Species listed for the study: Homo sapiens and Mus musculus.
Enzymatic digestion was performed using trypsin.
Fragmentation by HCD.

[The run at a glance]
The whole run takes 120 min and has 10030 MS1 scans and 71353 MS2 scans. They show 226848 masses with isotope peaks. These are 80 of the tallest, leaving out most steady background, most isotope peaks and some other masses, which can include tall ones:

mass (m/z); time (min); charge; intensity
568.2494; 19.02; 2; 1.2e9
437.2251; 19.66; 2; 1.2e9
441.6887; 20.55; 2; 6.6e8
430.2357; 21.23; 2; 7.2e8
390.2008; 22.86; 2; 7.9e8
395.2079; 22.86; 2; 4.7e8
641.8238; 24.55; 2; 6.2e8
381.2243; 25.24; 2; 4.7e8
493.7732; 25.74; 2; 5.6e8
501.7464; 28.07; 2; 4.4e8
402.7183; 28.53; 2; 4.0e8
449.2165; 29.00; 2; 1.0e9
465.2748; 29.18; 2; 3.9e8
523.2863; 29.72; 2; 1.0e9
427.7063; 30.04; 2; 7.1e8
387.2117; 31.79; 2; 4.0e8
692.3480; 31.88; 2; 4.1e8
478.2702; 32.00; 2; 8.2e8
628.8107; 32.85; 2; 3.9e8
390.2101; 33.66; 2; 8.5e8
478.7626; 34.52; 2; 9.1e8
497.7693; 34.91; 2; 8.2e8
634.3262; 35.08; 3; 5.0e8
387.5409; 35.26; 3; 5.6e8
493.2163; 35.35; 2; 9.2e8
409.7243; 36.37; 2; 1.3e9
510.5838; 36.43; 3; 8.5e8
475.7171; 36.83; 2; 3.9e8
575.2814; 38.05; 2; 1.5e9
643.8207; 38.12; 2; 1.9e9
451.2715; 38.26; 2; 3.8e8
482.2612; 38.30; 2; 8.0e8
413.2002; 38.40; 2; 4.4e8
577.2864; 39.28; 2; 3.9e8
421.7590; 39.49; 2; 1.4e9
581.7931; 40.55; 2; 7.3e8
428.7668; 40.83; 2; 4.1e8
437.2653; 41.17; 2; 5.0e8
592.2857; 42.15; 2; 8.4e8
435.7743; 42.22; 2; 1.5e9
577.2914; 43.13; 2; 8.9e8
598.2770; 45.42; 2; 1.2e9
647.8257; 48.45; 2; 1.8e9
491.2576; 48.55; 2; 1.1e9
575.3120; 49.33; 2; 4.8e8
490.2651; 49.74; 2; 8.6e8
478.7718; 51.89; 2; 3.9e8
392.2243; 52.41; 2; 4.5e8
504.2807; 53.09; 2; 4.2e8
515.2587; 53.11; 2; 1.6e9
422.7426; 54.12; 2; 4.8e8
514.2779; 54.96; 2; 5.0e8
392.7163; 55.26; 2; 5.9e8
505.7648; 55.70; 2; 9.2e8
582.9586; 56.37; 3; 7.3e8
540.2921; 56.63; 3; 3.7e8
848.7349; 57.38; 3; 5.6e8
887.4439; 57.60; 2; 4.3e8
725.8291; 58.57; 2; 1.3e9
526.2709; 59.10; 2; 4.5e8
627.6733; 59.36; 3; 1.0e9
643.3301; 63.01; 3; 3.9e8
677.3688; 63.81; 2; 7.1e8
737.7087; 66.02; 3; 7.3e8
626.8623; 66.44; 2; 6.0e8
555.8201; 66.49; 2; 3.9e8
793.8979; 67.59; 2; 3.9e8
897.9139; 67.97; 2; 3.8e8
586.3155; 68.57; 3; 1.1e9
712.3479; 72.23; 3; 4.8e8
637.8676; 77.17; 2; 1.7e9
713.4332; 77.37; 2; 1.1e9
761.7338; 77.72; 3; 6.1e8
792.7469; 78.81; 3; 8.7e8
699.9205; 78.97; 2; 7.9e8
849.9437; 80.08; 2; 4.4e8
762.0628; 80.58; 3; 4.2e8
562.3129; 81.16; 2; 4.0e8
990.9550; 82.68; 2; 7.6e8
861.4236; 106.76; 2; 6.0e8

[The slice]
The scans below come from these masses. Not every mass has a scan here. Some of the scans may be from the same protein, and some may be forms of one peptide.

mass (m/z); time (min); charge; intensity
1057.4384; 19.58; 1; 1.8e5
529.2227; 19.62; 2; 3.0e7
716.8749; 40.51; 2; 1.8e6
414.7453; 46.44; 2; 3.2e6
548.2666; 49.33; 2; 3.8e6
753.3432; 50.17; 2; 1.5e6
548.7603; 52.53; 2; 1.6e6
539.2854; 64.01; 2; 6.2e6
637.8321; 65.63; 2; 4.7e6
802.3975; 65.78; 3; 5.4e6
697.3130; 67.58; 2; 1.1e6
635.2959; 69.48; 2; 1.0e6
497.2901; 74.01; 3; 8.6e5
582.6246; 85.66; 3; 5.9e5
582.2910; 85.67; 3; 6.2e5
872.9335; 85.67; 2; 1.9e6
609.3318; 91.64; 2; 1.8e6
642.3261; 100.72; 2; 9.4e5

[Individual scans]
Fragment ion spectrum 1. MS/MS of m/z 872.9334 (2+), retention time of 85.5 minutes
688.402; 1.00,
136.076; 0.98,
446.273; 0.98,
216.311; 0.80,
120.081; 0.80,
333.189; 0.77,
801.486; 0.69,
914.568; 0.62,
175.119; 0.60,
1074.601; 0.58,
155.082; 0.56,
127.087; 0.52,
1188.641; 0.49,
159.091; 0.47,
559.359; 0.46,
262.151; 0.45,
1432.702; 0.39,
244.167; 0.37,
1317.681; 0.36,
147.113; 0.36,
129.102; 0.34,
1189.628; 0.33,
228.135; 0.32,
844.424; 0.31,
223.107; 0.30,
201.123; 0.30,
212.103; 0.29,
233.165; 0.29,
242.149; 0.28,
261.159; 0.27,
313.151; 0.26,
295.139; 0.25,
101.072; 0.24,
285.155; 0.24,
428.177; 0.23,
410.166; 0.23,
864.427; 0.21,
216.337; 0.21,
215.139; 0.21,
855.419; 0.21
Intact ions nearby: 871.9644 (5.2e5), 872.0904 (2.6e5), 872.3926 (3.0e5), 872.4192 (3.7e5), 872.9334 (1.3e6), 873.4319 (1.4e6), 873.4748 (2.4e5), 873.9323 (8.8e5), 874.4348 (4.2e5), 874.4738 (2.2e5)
First choice: GPGTDENC(cam)LIEILASR
ID confidence: firm, 99%
Protein: Annexin A10 (Anxa10, Q9QZ10, Mus musculus)
Labelled peaks:
y(6): 688.402
y(4): 446.273
y(3): 333.189
y(7): 801.486
y(8): 914.568
y(1): 175.119
y(9): 1074.601
b(2): 155.082
a(2): 127.087
y(10): 1188.641
y(5): 559.359
y(2): 262.151
y(12): 1432.702
y(11): 1317.681
y(15)^2: 844.424
b(3): 212.103
b(4): 313.151
b(4)-H2O: 295.139
a(4): 285.155
b(5): 428.177
b(5)-H2O: 410.166
p-NH3^2: 864.427

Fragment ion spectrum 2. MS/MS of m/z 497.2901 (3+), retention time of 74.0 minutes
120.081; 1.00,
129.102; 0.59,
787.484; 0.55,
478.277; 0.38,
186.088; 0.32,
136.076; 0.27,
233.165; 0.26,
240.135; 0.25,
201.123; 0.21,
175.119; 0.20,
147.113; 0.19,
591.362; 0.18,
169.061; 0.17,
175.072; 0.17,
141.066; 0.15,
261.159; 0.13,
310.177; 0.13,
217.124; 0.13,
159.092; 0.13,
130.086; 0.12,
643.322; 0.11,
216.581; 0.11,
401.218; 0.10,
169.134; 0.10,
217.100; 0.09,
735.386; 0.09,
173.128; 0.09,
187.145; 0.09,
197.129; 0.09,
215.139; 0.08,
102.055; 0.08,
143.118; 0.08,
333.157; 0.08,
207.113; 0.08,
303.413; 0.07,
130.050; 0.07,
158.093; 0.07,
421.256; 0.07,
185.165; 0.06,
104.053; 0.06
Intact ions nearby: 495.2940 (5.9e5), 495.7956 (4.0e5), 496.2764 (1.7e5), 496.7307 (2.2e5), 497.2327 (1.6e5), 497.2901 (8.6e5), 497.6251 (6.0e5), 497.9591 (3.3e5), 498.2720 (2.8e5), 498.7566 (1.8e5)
First choice: ANFLEKPVLGFVR
ID confidence: firm, 99%
Protein: Band 3 anion transport protein (Slc4a1, P04919, Mus musculus)
Labelled peaks:
Imm-F: 120.081
y(7): 787.484
y(4): 478.277
b(2): 186.088
internal-FL-CO: 233.165
y(1): 175.119
y(5): 591.362
b(2)-NH3: 169.061
internal-FL: 261.159
internal-PV-CO: 169.134
internal-PV: 197.129
Imm-E: 102.055
b(3): 333.157
a(2): 158.093
y(3): 421.256

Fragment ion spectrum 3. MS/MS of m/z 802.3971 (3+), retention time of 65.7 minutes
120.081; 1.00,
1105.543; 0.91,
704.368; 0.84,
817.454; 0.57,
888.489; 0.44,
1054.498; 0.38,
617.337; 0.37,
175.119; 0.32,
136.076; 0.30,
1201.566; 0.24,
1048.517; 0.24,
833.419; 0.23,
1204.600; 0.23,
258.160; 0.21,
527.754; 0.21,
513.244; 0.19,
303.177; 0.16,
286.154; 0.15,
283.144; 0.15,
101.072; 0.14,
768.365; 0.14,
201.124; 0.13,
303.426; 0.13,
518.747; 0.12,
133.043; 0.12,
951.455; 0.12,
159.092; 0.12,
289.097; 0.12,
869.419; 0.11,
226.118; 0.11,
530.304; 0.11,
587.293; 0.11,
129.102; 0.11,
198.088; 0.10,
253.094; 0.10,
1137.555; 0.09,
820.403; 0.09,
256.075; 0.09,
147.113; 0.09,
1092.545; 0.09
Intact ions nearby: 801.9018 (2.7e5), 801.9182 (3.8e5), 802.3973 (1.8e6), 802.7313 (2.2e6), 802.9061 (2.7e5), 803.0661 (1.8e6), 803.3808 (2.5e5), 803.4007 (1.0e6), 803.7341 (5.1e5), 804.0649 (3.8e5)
First choice: FLHDPSATQGFVGC(cam)ALSSNIQR
ID confidence: firm, 99%
Protein: Methanethiol oxidase (Selenbp1, P17563, Mus musculus) (or a close relative)
Labelled peaks:
Imm-F: 120.081
y(10): 1105.543
y(6): 704.368
y(7): 817.454
y(8): 888.489
b(10): 1054.498
y(5): 617.337
y(1): 175.119
b(11): 1201.566
y(9): 1048.517
y(11): 1204.600
b(10)^2: 527.754
b(4): 513.244
y(2): 303.177
y(2)-NH3: 286.154
Imm-Q: 101.072
b(7): 768.365
internal-LS: 201.124
b(10)-H2O^2: 518.747
Imm-C(cam): 133.043
internal-GC(cam)A: 289.097
b(8): 869.419
y(4): 530.304
internal-HD: 253.094

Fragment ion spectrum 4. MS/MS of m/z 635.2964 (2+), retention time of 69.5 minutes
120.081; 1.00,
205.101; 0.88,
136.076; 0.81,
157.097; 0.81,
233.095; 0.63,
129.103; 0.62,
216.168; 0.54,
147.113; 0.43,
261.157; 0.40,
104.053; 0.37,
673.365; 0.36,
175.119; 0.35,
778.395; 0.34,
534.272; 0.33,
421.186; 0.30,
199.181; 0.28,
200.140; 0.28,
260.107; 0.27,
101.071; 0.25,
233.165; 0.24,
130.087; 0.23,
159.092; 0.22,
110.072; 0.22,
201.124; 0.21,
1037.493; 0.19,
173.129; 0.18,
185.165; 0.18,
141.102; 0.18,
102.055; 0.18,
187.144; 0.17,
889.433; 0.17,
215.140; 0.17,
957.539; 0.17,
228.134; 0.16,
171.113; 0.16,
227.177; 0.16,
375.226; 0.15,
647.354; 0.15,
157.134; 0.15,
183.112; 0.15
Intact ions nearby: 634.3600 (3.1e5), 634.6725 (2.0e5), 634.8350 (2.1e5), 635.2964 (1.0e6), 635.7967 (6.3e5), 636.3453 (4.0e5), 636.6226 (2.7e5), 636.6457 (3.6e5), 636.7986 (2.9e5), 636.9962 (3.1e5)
First choice: TMMQMILC(cam)NK
ID confidence: firm, 99%
Protein: Annexin A10 (Anxa10, Q9QZ10, Mus musculus)
Labelled peaks:
a(2): 205.101
b(2): 233.095
y(1)-H2O: 129.103
y(1): 147.113
y(2): 261.157
Imm-M: 104.053
y(6): 778.395
y(4): 534.272
y(3): 421.186
Imm-Q: 101.071
y(1)-NH3: 130.087
y(8): 1037.493
y(7)-NH3: 889.433
y(5): 647.354

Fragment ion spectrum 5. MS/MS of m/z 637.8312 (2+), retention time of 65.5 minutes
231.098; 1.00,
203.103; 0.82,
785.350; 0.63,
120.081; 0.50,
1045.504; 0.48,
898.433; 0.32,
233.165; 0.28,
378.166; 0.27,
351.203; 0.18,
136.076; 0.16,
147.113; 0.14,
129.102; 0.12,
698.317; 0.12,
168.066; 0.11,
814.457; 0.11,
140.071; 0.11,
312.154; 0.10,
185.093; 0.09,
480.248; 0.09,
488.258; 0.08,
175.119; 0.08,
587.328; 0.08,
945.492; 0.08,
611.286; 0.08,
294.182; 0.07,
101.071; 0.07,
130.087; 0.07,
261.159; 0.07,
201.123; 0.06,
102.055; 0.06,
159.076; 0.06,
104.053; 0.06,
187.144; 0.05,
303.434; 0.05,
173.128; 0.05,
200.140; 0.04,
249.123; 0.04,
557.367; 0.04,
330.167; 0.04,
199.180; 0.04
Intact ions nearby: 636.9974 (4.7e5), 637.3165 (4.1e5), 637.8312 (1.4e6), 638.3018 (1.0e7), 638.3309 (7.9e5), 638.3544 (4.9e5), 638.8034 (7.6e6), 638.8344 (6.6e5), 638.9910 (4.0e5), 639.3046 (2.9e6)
First choice: DTLMNLVQANR
ID confidence: good, 90%
Protein: Annexin A10 (Anxa10, Q9QZ10, Mus musculus)
Labelled peaks:
b(8)-NH3: 898.433
y(7): 814.457
b(3)-H2O: 312.154
y(4): 488.258
y(1): 175.119
y(5): 587.328
y(8): 945.492
Imm-Q: 101.071
Imm-M: 104.053
b(3): 330.167
Probable second peptide in the scan: TEFISSMEGFK, charge 2, m/z 638.30; its peaks: y(1) 147.113, b(2) 231.098, y(2) 294.182, y(3) 351.203, b(3) 378.166, y(4) 480.248, y(5) 611.286, y(6) 698.317, y(7) 785.350, y(9) 1045.504

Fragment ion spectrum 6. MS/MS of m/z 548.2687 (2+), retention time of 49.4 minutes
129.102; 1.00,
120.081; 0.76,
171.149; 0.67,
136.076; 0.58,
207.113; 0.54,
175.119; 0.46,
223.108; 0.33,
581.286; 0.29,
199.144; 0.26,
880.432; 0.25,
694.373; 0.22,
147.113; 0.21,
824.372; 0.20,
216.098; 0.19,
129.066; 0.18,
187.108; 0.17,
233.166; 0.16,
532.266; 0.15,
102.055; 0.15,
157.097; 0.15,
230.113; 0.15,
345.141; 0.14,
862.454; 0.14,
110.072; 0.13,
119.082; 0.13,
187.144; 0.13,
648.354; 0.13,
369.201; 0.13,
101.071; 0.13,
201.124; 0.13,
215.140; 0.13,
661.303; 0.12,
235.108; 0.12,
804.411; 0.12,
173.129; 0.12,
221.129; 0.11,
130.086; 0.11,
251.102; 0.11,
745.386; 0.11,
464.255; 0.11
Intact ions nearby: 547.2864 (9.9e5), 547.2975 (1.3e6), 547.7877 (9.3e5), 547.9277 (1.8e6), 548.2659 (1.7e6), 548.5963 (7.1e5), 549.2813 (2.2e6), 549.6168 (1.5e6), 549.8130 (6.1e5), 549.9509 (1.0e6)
First choice: TNGEIFQMR
ID confidence: firm, 98%
Protein: Annexin A10 (Anxa10, Q9QZ10, Mus musculus)
Labelled peaks:
Imm-F: 120.081
y(1): 175.119
y(4): 581.286
y(7): 880.432
y(5): 694.373
b(2): 216.098
Imm-E: 102.055
Imm-Q: 101.071

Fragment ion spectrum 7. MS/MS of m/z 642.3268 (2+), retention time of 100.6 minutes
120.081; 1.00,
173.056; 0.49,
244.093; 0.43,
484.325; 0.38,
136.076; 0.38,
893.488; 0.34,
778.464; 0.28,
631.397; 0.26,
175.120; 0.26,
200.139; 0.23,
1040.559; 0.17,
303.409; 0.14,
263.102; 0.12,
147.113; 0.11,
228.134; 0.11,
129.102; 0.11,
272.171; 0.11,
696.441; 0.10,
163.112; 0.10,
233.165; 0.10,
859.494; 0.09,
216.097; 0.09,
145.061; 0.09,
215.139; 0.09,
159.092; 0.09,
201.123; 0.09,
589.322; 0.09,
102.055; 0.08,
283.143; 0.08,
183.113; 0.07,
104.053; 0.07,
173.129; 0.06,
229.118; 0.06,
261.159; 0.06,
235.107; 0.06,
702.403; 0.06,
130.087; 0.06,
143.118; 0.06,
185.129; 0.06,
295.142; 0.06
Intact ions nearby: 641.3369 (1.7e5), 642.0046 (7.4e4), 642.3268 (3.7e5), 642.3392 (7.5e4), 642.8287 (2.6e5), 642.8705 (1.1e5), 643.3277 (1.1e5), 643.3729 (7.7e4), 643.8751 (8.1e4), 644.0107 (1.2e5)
First choice: DGAFDFFPVLR
ID confidence: firm, 99%
Protein: Sulfate transporter (Slc26a2, Q62273, Mus musculus)
Labelled peaks:
Imm-F: 120.081
b(2): 173.056
b(3): 244.093
y(4): 484.325
y(7): 893.488
y(6): 778.464
y(5): 631.397
y(1): 175.120
y(8): 1040.559
internal-FD: 263.102
a(3): 216.097
a(2): 145.061
internal-FD-CO: 235.107
internal-FF: 295.142

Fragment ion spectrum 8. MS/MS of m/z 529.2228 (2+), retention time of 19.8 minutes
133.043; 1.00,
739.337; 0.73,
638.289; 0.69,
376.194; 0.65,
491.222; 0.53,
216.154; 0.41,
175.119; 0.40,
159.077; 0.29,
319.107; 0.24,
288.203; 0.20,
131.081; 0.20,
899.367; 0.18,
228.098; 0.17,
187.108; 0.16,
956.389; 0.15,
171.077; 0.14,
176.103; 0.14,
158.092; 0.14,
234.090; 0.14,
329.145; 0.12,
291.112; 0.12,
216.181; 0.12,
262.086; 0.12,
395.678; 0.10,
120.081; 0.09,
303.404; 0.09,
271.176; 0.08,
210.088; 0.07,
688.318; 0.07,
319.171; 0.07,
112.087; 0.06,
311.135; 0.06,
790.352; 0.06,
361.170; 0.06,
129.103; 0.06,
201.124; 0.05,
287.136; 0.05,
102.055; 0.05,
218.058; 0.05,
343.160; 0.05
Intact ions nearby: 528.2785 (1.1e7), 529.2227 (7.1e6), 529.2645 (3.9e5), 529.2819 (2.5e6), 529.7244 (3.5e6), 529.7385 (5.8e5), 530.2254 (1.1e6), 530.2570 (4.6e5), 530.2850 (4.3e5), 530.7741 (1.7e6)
First choice: TGFNM(ox)GSDGR
ID confidence: good, 90%
Protein: Low-density lipoprotein receptor-related protein 1B (Lrp1b, Q9JI18, Mus musculus)
Labelled peaks:
y(5): 491.222
y(1): 175.119
b(2): 159.077
internal-NM(ox)G: 319.107
a(2): 131.081
y(8): 899.367
y(9): 956.389
y(1)-NH3: 158.092
Imm-F: 120.081
Imm-R-NH3: 112.087

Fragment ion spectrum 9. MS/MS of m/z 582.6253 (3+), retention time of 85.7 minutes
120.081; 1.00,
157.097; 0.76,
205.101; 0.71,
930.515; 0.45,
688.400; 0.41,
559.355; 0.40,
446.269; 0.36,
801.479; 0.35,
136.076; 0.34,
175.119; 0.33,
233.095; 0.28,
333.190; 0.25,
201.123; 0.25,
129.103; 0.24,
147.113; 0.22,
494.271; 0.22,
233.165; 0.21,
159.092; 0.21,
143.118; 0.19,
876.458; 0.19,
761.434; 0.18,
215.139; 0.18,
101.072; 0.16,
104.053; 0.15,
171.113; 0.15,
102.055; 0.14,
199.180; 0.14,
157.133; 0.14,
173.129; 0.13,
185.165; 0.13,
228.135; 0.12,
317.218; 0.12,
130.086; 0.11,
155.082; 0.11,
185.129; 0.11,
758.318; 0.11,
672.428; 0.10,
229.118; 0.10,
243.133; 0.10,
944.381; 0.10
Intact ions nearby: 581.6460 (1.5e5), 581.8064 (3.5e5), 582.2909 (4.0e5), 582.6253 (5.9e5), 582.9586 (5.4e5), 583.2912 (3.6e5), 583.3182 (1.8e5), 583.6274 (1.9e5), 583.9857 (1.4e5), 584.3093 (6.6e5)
First choice: GPGTDENC(cam)LIEILASR with an M+1 precursor
ID confidence: good, 90%
Protein: Annexin A10 (Anxa10, Q9QZ10, Mus musculus)
Labelled peaks:
y(6): 688.400
y(5): 559.355
y(4): 446.269
y(7): 801.479
y(1): 175.119
y(3): 333.190
Imm-E: 102.055
b(2): 155.082
b(9): 944.381

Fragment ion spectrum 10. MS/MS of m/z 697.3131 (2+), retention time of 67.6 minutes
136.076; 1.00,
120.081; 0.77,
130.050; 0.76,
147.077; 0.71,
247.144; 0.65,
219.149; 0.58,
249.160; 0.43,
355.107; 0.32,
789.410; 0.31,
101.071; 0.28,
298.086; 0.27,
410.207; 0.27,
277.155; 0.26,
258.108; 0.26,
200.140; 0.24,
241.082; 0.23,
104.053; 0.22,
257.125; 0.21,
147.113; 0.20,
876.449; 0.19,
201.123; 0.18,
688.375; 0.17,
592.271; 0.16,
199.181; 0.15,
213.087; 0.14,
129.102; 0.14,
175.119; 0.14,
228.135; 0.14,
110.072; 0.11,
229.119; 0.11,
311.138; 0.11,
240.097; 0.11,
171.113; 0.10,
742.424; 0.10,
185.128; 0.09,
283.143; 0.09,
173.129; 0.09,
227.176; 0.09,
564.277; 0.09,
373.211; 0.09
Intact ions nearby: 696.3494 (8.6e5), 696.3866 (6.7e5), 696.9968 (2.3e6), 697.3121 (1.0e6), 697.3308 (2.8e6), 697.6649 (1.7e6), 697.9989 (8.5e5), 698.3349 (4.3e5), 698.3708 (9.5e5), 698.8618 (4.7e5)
First choice: C(pyrocam)GPGYSTPLEAMK
ID confidence: fair, 70%
Close rivals: none of these [speculative, 30%]
Protein: Methanethiol oxidase (Selenbp1, P17563, Mus musculus), if the peptide is right
Labelled peaks:
Imm-Y: 136.076
b(4): 355.107
y(7): 789.410
b(3): 298.086
Imm-M: 104.053
y(1): 147.113
y(8): 876.449
y(6): 688.375
y(1)-H2O: 129.102

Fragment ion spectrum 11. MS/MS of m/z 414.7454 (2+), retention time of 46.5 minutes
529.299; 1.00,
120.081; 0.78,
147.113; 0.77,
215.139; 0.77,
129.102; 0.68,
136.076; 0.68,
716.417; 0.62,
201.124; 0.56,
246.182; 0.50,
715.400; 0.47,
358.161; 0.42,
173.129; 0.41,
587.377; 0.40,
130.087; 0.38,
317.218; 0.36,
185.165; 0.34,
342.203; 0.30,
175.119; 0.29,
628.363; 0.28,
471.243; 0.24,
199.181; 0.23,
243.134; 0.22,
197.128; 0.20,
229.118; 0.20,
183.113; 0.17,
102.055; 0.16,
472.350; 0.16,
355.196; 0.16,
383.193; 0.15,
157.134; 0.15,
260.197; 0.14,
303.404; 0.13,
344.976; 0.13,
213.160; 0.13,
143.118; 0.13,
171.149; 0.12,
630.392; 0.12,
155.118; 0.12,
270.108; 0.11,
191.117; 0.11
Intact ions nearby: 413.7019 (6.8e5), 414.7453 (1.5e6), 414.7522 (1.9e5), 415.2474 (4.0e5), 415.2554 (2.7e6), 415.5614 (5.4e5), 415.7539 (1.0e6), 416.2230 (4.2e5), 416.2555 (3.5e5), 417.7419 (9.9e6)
First choice: LSVPDGLK
ID confidence: good, 95%
Protein: Band 3 anion transport protein (Slc4a1, P04919, Mus musculus)
Labelled peaks:
y(5): 529.299
y(1): 147.113
y(1)-H2O: 129.102
b(2): 201.124
y(7): 715.400
a(2): 173.129
y(1)-NH3: 130.087
y(3): 317.218
y(6): 628.363
b(2)-H2O: 183.113
internal-PDGL: 383.193
y(2): 260.197
internal-PDG: 270.108

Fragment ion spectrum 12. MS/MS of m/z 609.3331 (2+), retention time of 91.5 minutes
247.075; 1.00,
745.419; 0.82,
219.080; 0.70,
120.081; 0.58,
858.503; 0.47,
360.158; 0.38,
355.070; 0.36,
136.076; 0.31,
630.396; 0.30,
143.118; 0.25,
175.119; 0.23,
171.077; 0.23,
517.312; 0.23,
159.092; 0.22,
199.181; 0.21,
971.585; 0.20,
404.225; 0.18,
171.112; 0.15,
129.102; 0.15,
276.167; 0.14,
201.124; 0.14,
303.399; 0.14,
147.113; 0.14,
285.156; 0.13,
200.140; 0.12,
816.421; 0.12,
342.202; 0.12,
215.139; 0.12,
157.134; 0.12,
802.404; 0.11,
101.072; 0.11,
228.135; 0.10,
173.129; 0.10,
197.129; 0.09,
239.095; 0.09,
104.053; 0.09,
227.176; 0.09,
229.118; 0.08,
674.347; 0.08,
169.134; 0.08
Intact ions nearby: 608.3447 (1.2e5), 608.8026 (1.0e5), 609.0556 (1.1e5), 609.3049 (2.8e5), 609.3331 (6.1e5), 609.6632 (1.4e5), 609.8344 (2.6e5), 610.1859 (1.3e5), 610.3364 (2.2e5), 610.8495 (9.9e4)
First choice: DMLIDILTQR
ID confidence: firm, 99%
Protein: Annexin A10 (Anxa10, Q9QZ10, Mus musculus)
Labelled peaks:
b(2): 247.075
y(6): 745.419
a(2): 219.080
y(7): 858.503
b(3): 360.158
y(5): 630.396
y(1): 175.119
y(4): 517.312
internal-LI-CO: 199.181
y(8): 971.585
y(3): 404.225
internal-ID-CO: 201.124
internal-LID: 342.202
internal-LT: 215.139
Imm-Q: 101.072
internal-LT-H2O: 197.129
Imm-M: 104.053
internal-LI: 227.176
internal-ID: 229.118

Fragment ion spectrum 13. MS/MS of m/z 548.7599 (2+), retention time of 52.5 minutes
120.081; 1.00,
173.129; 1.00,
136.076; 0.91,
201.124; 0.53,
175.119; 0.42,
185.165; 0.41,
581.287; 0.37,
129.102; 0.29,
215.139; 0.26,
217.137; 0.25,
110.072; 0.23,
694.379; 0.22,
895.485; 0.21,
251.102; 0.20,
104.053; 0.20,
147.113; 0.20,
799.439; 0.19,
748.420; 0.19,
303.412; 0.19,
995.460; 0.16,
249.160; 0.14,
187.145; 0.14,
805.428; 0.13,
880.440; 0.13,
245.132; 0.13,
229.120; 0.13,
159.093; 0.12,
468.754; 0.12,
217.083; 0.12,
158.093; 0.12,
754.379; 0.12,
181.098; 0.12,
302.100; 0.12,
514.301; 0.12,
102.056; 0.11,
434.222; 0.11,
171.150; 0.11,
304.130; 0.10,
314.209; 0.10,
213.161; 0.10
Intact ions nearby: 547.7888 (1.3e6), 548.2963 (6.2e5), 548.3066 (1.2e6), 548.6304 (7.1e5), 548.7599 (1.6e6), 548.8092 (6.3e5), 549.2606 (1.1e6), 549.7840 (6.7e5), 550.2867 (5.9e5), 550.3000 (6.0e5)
Relative to scan 6, this peptide measures about 0.98 Da heavier. The peaks in common include that scan's y(1), y(4), y(5) and y(7). Shifted by that mass: scan 6's b(2) to 217.083.
First choice: TN(deam)GEIFQMR
ID confidence: firm, 99%
Protein: Annexin A10 (Anxa10, Q9QZ10, Mus musculus)
Labelled peaks:
Imm-F: 120.081
y(1): 175.119
y(4): 581.287
y(5): 694.379
Imm-M: 104.053
y(8): 995.460
y(7): 880.440
b(2): 217.083
y(1)-NH3: 158.093
internal-N(deam)GE: 302.100
Imm-E: 102.056
y(3): 434.222

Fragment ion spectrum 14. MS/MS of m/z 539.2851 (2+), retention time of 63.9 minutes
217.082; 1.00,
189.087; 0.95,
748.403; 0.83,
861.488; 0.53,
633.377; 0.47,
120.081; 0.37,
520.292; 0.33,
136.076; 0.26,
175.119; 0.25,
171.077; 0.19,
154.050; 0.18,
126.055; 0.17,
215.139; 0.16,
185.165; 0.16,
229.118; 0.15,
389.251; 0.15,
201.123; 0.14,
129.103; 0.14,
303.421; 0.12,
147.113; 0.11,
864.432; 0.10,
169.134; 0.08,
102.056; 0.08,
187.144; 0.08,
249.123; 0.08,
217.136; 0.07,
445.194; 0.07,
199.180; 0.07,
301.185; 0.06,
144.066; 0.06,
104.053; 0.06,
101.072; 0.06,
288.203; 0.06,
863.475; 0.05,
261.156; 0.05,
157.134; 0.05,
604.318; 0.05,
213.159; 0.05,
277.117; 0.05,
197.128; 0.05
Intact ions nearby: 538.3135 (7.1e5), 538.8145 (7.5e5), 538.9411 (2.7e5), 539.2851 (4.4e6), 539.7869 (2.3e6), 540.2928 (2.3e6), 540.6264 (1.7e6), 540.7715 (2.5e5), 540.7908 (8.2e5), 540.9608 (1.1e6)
First choice: SEIDLMTIR
ID confidence: firm, 99%
Protein: Annexin A10 (Anxa10, Q9QZ10, Mus musculus)
Labelled peaks:
b(2): 217.082
a(2): 189.087
y(6): 748.403
y(7): 861.488
y(5): 633.377
y(4): 520.292
y(1): 175.119
internal-TI: 215.139
internal-ID: 229.118
y(3): 389.251
internal-ID-CO: 201.123
Imm-E: 102.056
internal-TI-CO: 187.144
b(4): 445.194
Imm-M: 104.053
y(2): 288.203
internal-TI-H2O: 197.128

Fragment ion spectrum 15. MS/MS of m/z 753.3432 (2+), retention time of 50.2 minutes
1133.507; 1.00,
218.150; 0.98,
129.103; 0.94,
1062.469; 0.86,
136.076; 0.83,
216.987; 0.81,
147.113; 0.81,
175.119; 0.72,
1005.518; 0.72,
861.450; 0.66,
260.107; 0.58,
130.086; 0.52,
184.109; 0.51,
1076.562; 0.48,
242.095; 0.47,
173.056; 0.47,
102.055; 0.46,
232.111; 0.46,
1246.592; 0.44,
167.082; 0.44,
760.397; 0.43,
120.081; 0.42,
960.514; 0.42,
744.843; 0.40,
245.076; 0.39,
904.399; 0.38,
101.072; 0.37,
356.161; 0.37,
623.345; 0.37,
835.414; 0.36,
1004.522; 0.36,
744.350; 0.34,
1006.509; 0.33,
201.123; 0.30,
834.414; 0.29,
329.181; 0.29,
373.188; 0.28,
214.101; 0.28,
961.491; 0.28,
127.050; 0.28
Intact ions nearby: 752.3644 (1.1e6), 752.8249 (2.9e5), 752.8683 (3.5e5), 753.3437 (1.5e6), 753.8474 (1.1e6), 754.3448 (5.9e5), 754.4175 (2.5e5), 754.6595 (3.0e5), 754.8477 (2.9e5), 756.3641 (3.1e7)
First choice: QMIAGTYQSMYGR
ID confidence: tentative, 60%
Close rivals: none of these [tentative, 40%]
Protein: Annexin A10 (Anxa10, Q9QZ10, Mus musculus), if the peptide is right
Labelled peaks:
y(10): 1133.507
y(9): 1062.469
Imm-Y: 136.076
y(1): 175.119
b(2): 260.107
b(2)-H2O: 242.095
a(2): 232.111
y(11): 1246.592
p-NH3^2: 744.843
y(7): 904.399
a(1): 101.072
b(3)-NH3: 356.161
p-H2O^2: 744.350
b(3): 373.188

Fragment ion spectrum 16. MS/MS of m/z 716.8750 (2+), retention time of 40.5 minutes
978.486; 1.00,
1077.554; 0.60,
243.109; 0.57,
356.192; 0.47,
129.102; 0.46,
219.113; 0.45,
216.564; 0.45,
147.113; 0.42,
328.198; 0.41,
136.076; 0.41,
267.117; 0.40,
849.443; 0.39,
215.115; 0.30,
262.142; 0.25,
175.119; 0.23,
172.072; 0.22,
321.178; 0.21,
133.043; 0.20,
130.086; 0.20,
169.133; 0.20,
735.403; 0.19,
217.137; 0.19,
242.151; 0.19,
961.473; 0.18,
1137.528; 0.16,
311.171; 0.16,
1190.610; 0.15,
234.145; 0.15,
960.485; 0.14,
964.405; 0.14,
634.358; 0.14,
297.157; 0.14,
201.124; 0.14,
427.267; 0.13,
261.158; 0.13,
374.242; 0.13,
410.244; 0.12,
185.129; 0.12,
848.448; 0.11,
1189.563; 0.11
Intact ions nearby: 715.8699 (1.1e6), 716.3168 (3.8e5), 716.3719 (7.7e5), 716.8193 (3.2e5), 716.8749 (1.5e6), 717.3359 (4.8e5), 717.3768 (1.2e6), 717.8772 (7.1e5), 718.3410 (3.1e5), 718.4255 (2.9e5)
First choice: GGGALVENTTTGLSR
ID confidence: fair, 75%
Close rivals: GGGALVENTTTGISR [speculative, 20%]
The sequence fits with Ile and with Leu.
Protein: N-acetyltaurine hydrolase (Pter, Q60866, Mus musculus)
Labelled peaks, taking the likeliest candidate:
y(9): 978.486
y(10): 1077.554
b(4): 243.109
b(5): 356.192
a(5): 328.198
y(8): 849.443
a(4): 215.115
y(1): 175.119
b(3): 172.072
y(7): 735.403
internal-GAL: 242.151
y(6): 634.358

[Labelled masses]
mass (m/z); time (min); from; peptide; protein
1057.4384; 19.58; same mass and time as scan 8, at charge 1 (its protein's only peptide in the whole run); TGFNM(ox)GSDGR; Lrp1b (rests on one peptide)
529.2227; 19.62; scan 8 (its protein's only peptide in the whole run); TGFNM(ox)GSDGR; Lrp1b (rests on one peptide)
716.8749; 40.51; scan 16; GGGALVENTTTGLSR (I or L uncertain); Pter
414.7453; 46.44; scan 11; LSVPDGLK; Slc4a1
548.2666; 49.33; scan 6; TNGEIFQMR; Anxa10
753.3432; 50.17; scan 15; QMIAGTYQSMYGR (uncertain); Anxa10, if the peptide is right
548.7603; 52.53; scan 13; TN(deam)GEIFQMR; Anxa10
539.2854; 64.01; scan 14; SEIDLMTIR; Anxa10
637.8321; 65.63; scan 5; DTLMNLVQANR; Anxa10
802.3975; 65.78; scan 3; FLHDPSATQGFVGC(cam)ALSSNIQR; Selenbp1 (or a close relative)
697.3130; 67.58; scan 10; C(pyrocam)GPGYSTPLEAMK (uncertain); Selenbp1, if the peptide is right
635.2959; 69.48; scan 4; TMMQMILC(cam)NK; Anxa10
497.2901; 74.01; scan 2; ANFLEKPVLGFVR; Slc4a1
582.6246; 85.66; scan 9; GPGTDENC(cam)LIEILASR with an M+1 precursor; Anxa10
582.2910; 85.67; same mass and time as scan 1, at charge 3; GPGTDENC(cam)LIEILASR; Anxa10
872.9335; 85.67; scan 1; GPGTDENC(cam)LIEILASR; Anxa10
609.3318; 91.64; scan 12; DMLIDILTQR; Anxa10
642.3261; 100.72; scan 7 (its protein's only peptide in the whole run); DGAFDFFPVLR; Slc26a2 (rests on one peptide)

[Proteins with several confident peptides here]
- Scans 1, 4, 5, 6, 9, 12, 13 and 14: 6 peptides of Annexin A10 (Anxa10, Q9QZ10, Mus musculus). These scans cover residues 38-47, 104-128, 153-163, 193-202 and 278-286 of its 324 residues. Scan 15 may belong here too.
- Scans 2 and 11: 2 peptides of Band 3 anion transport protein (Slc4a1, P04919, Mus musculus). These scans cover residues 247-259 and 650-657 of its 929 residues.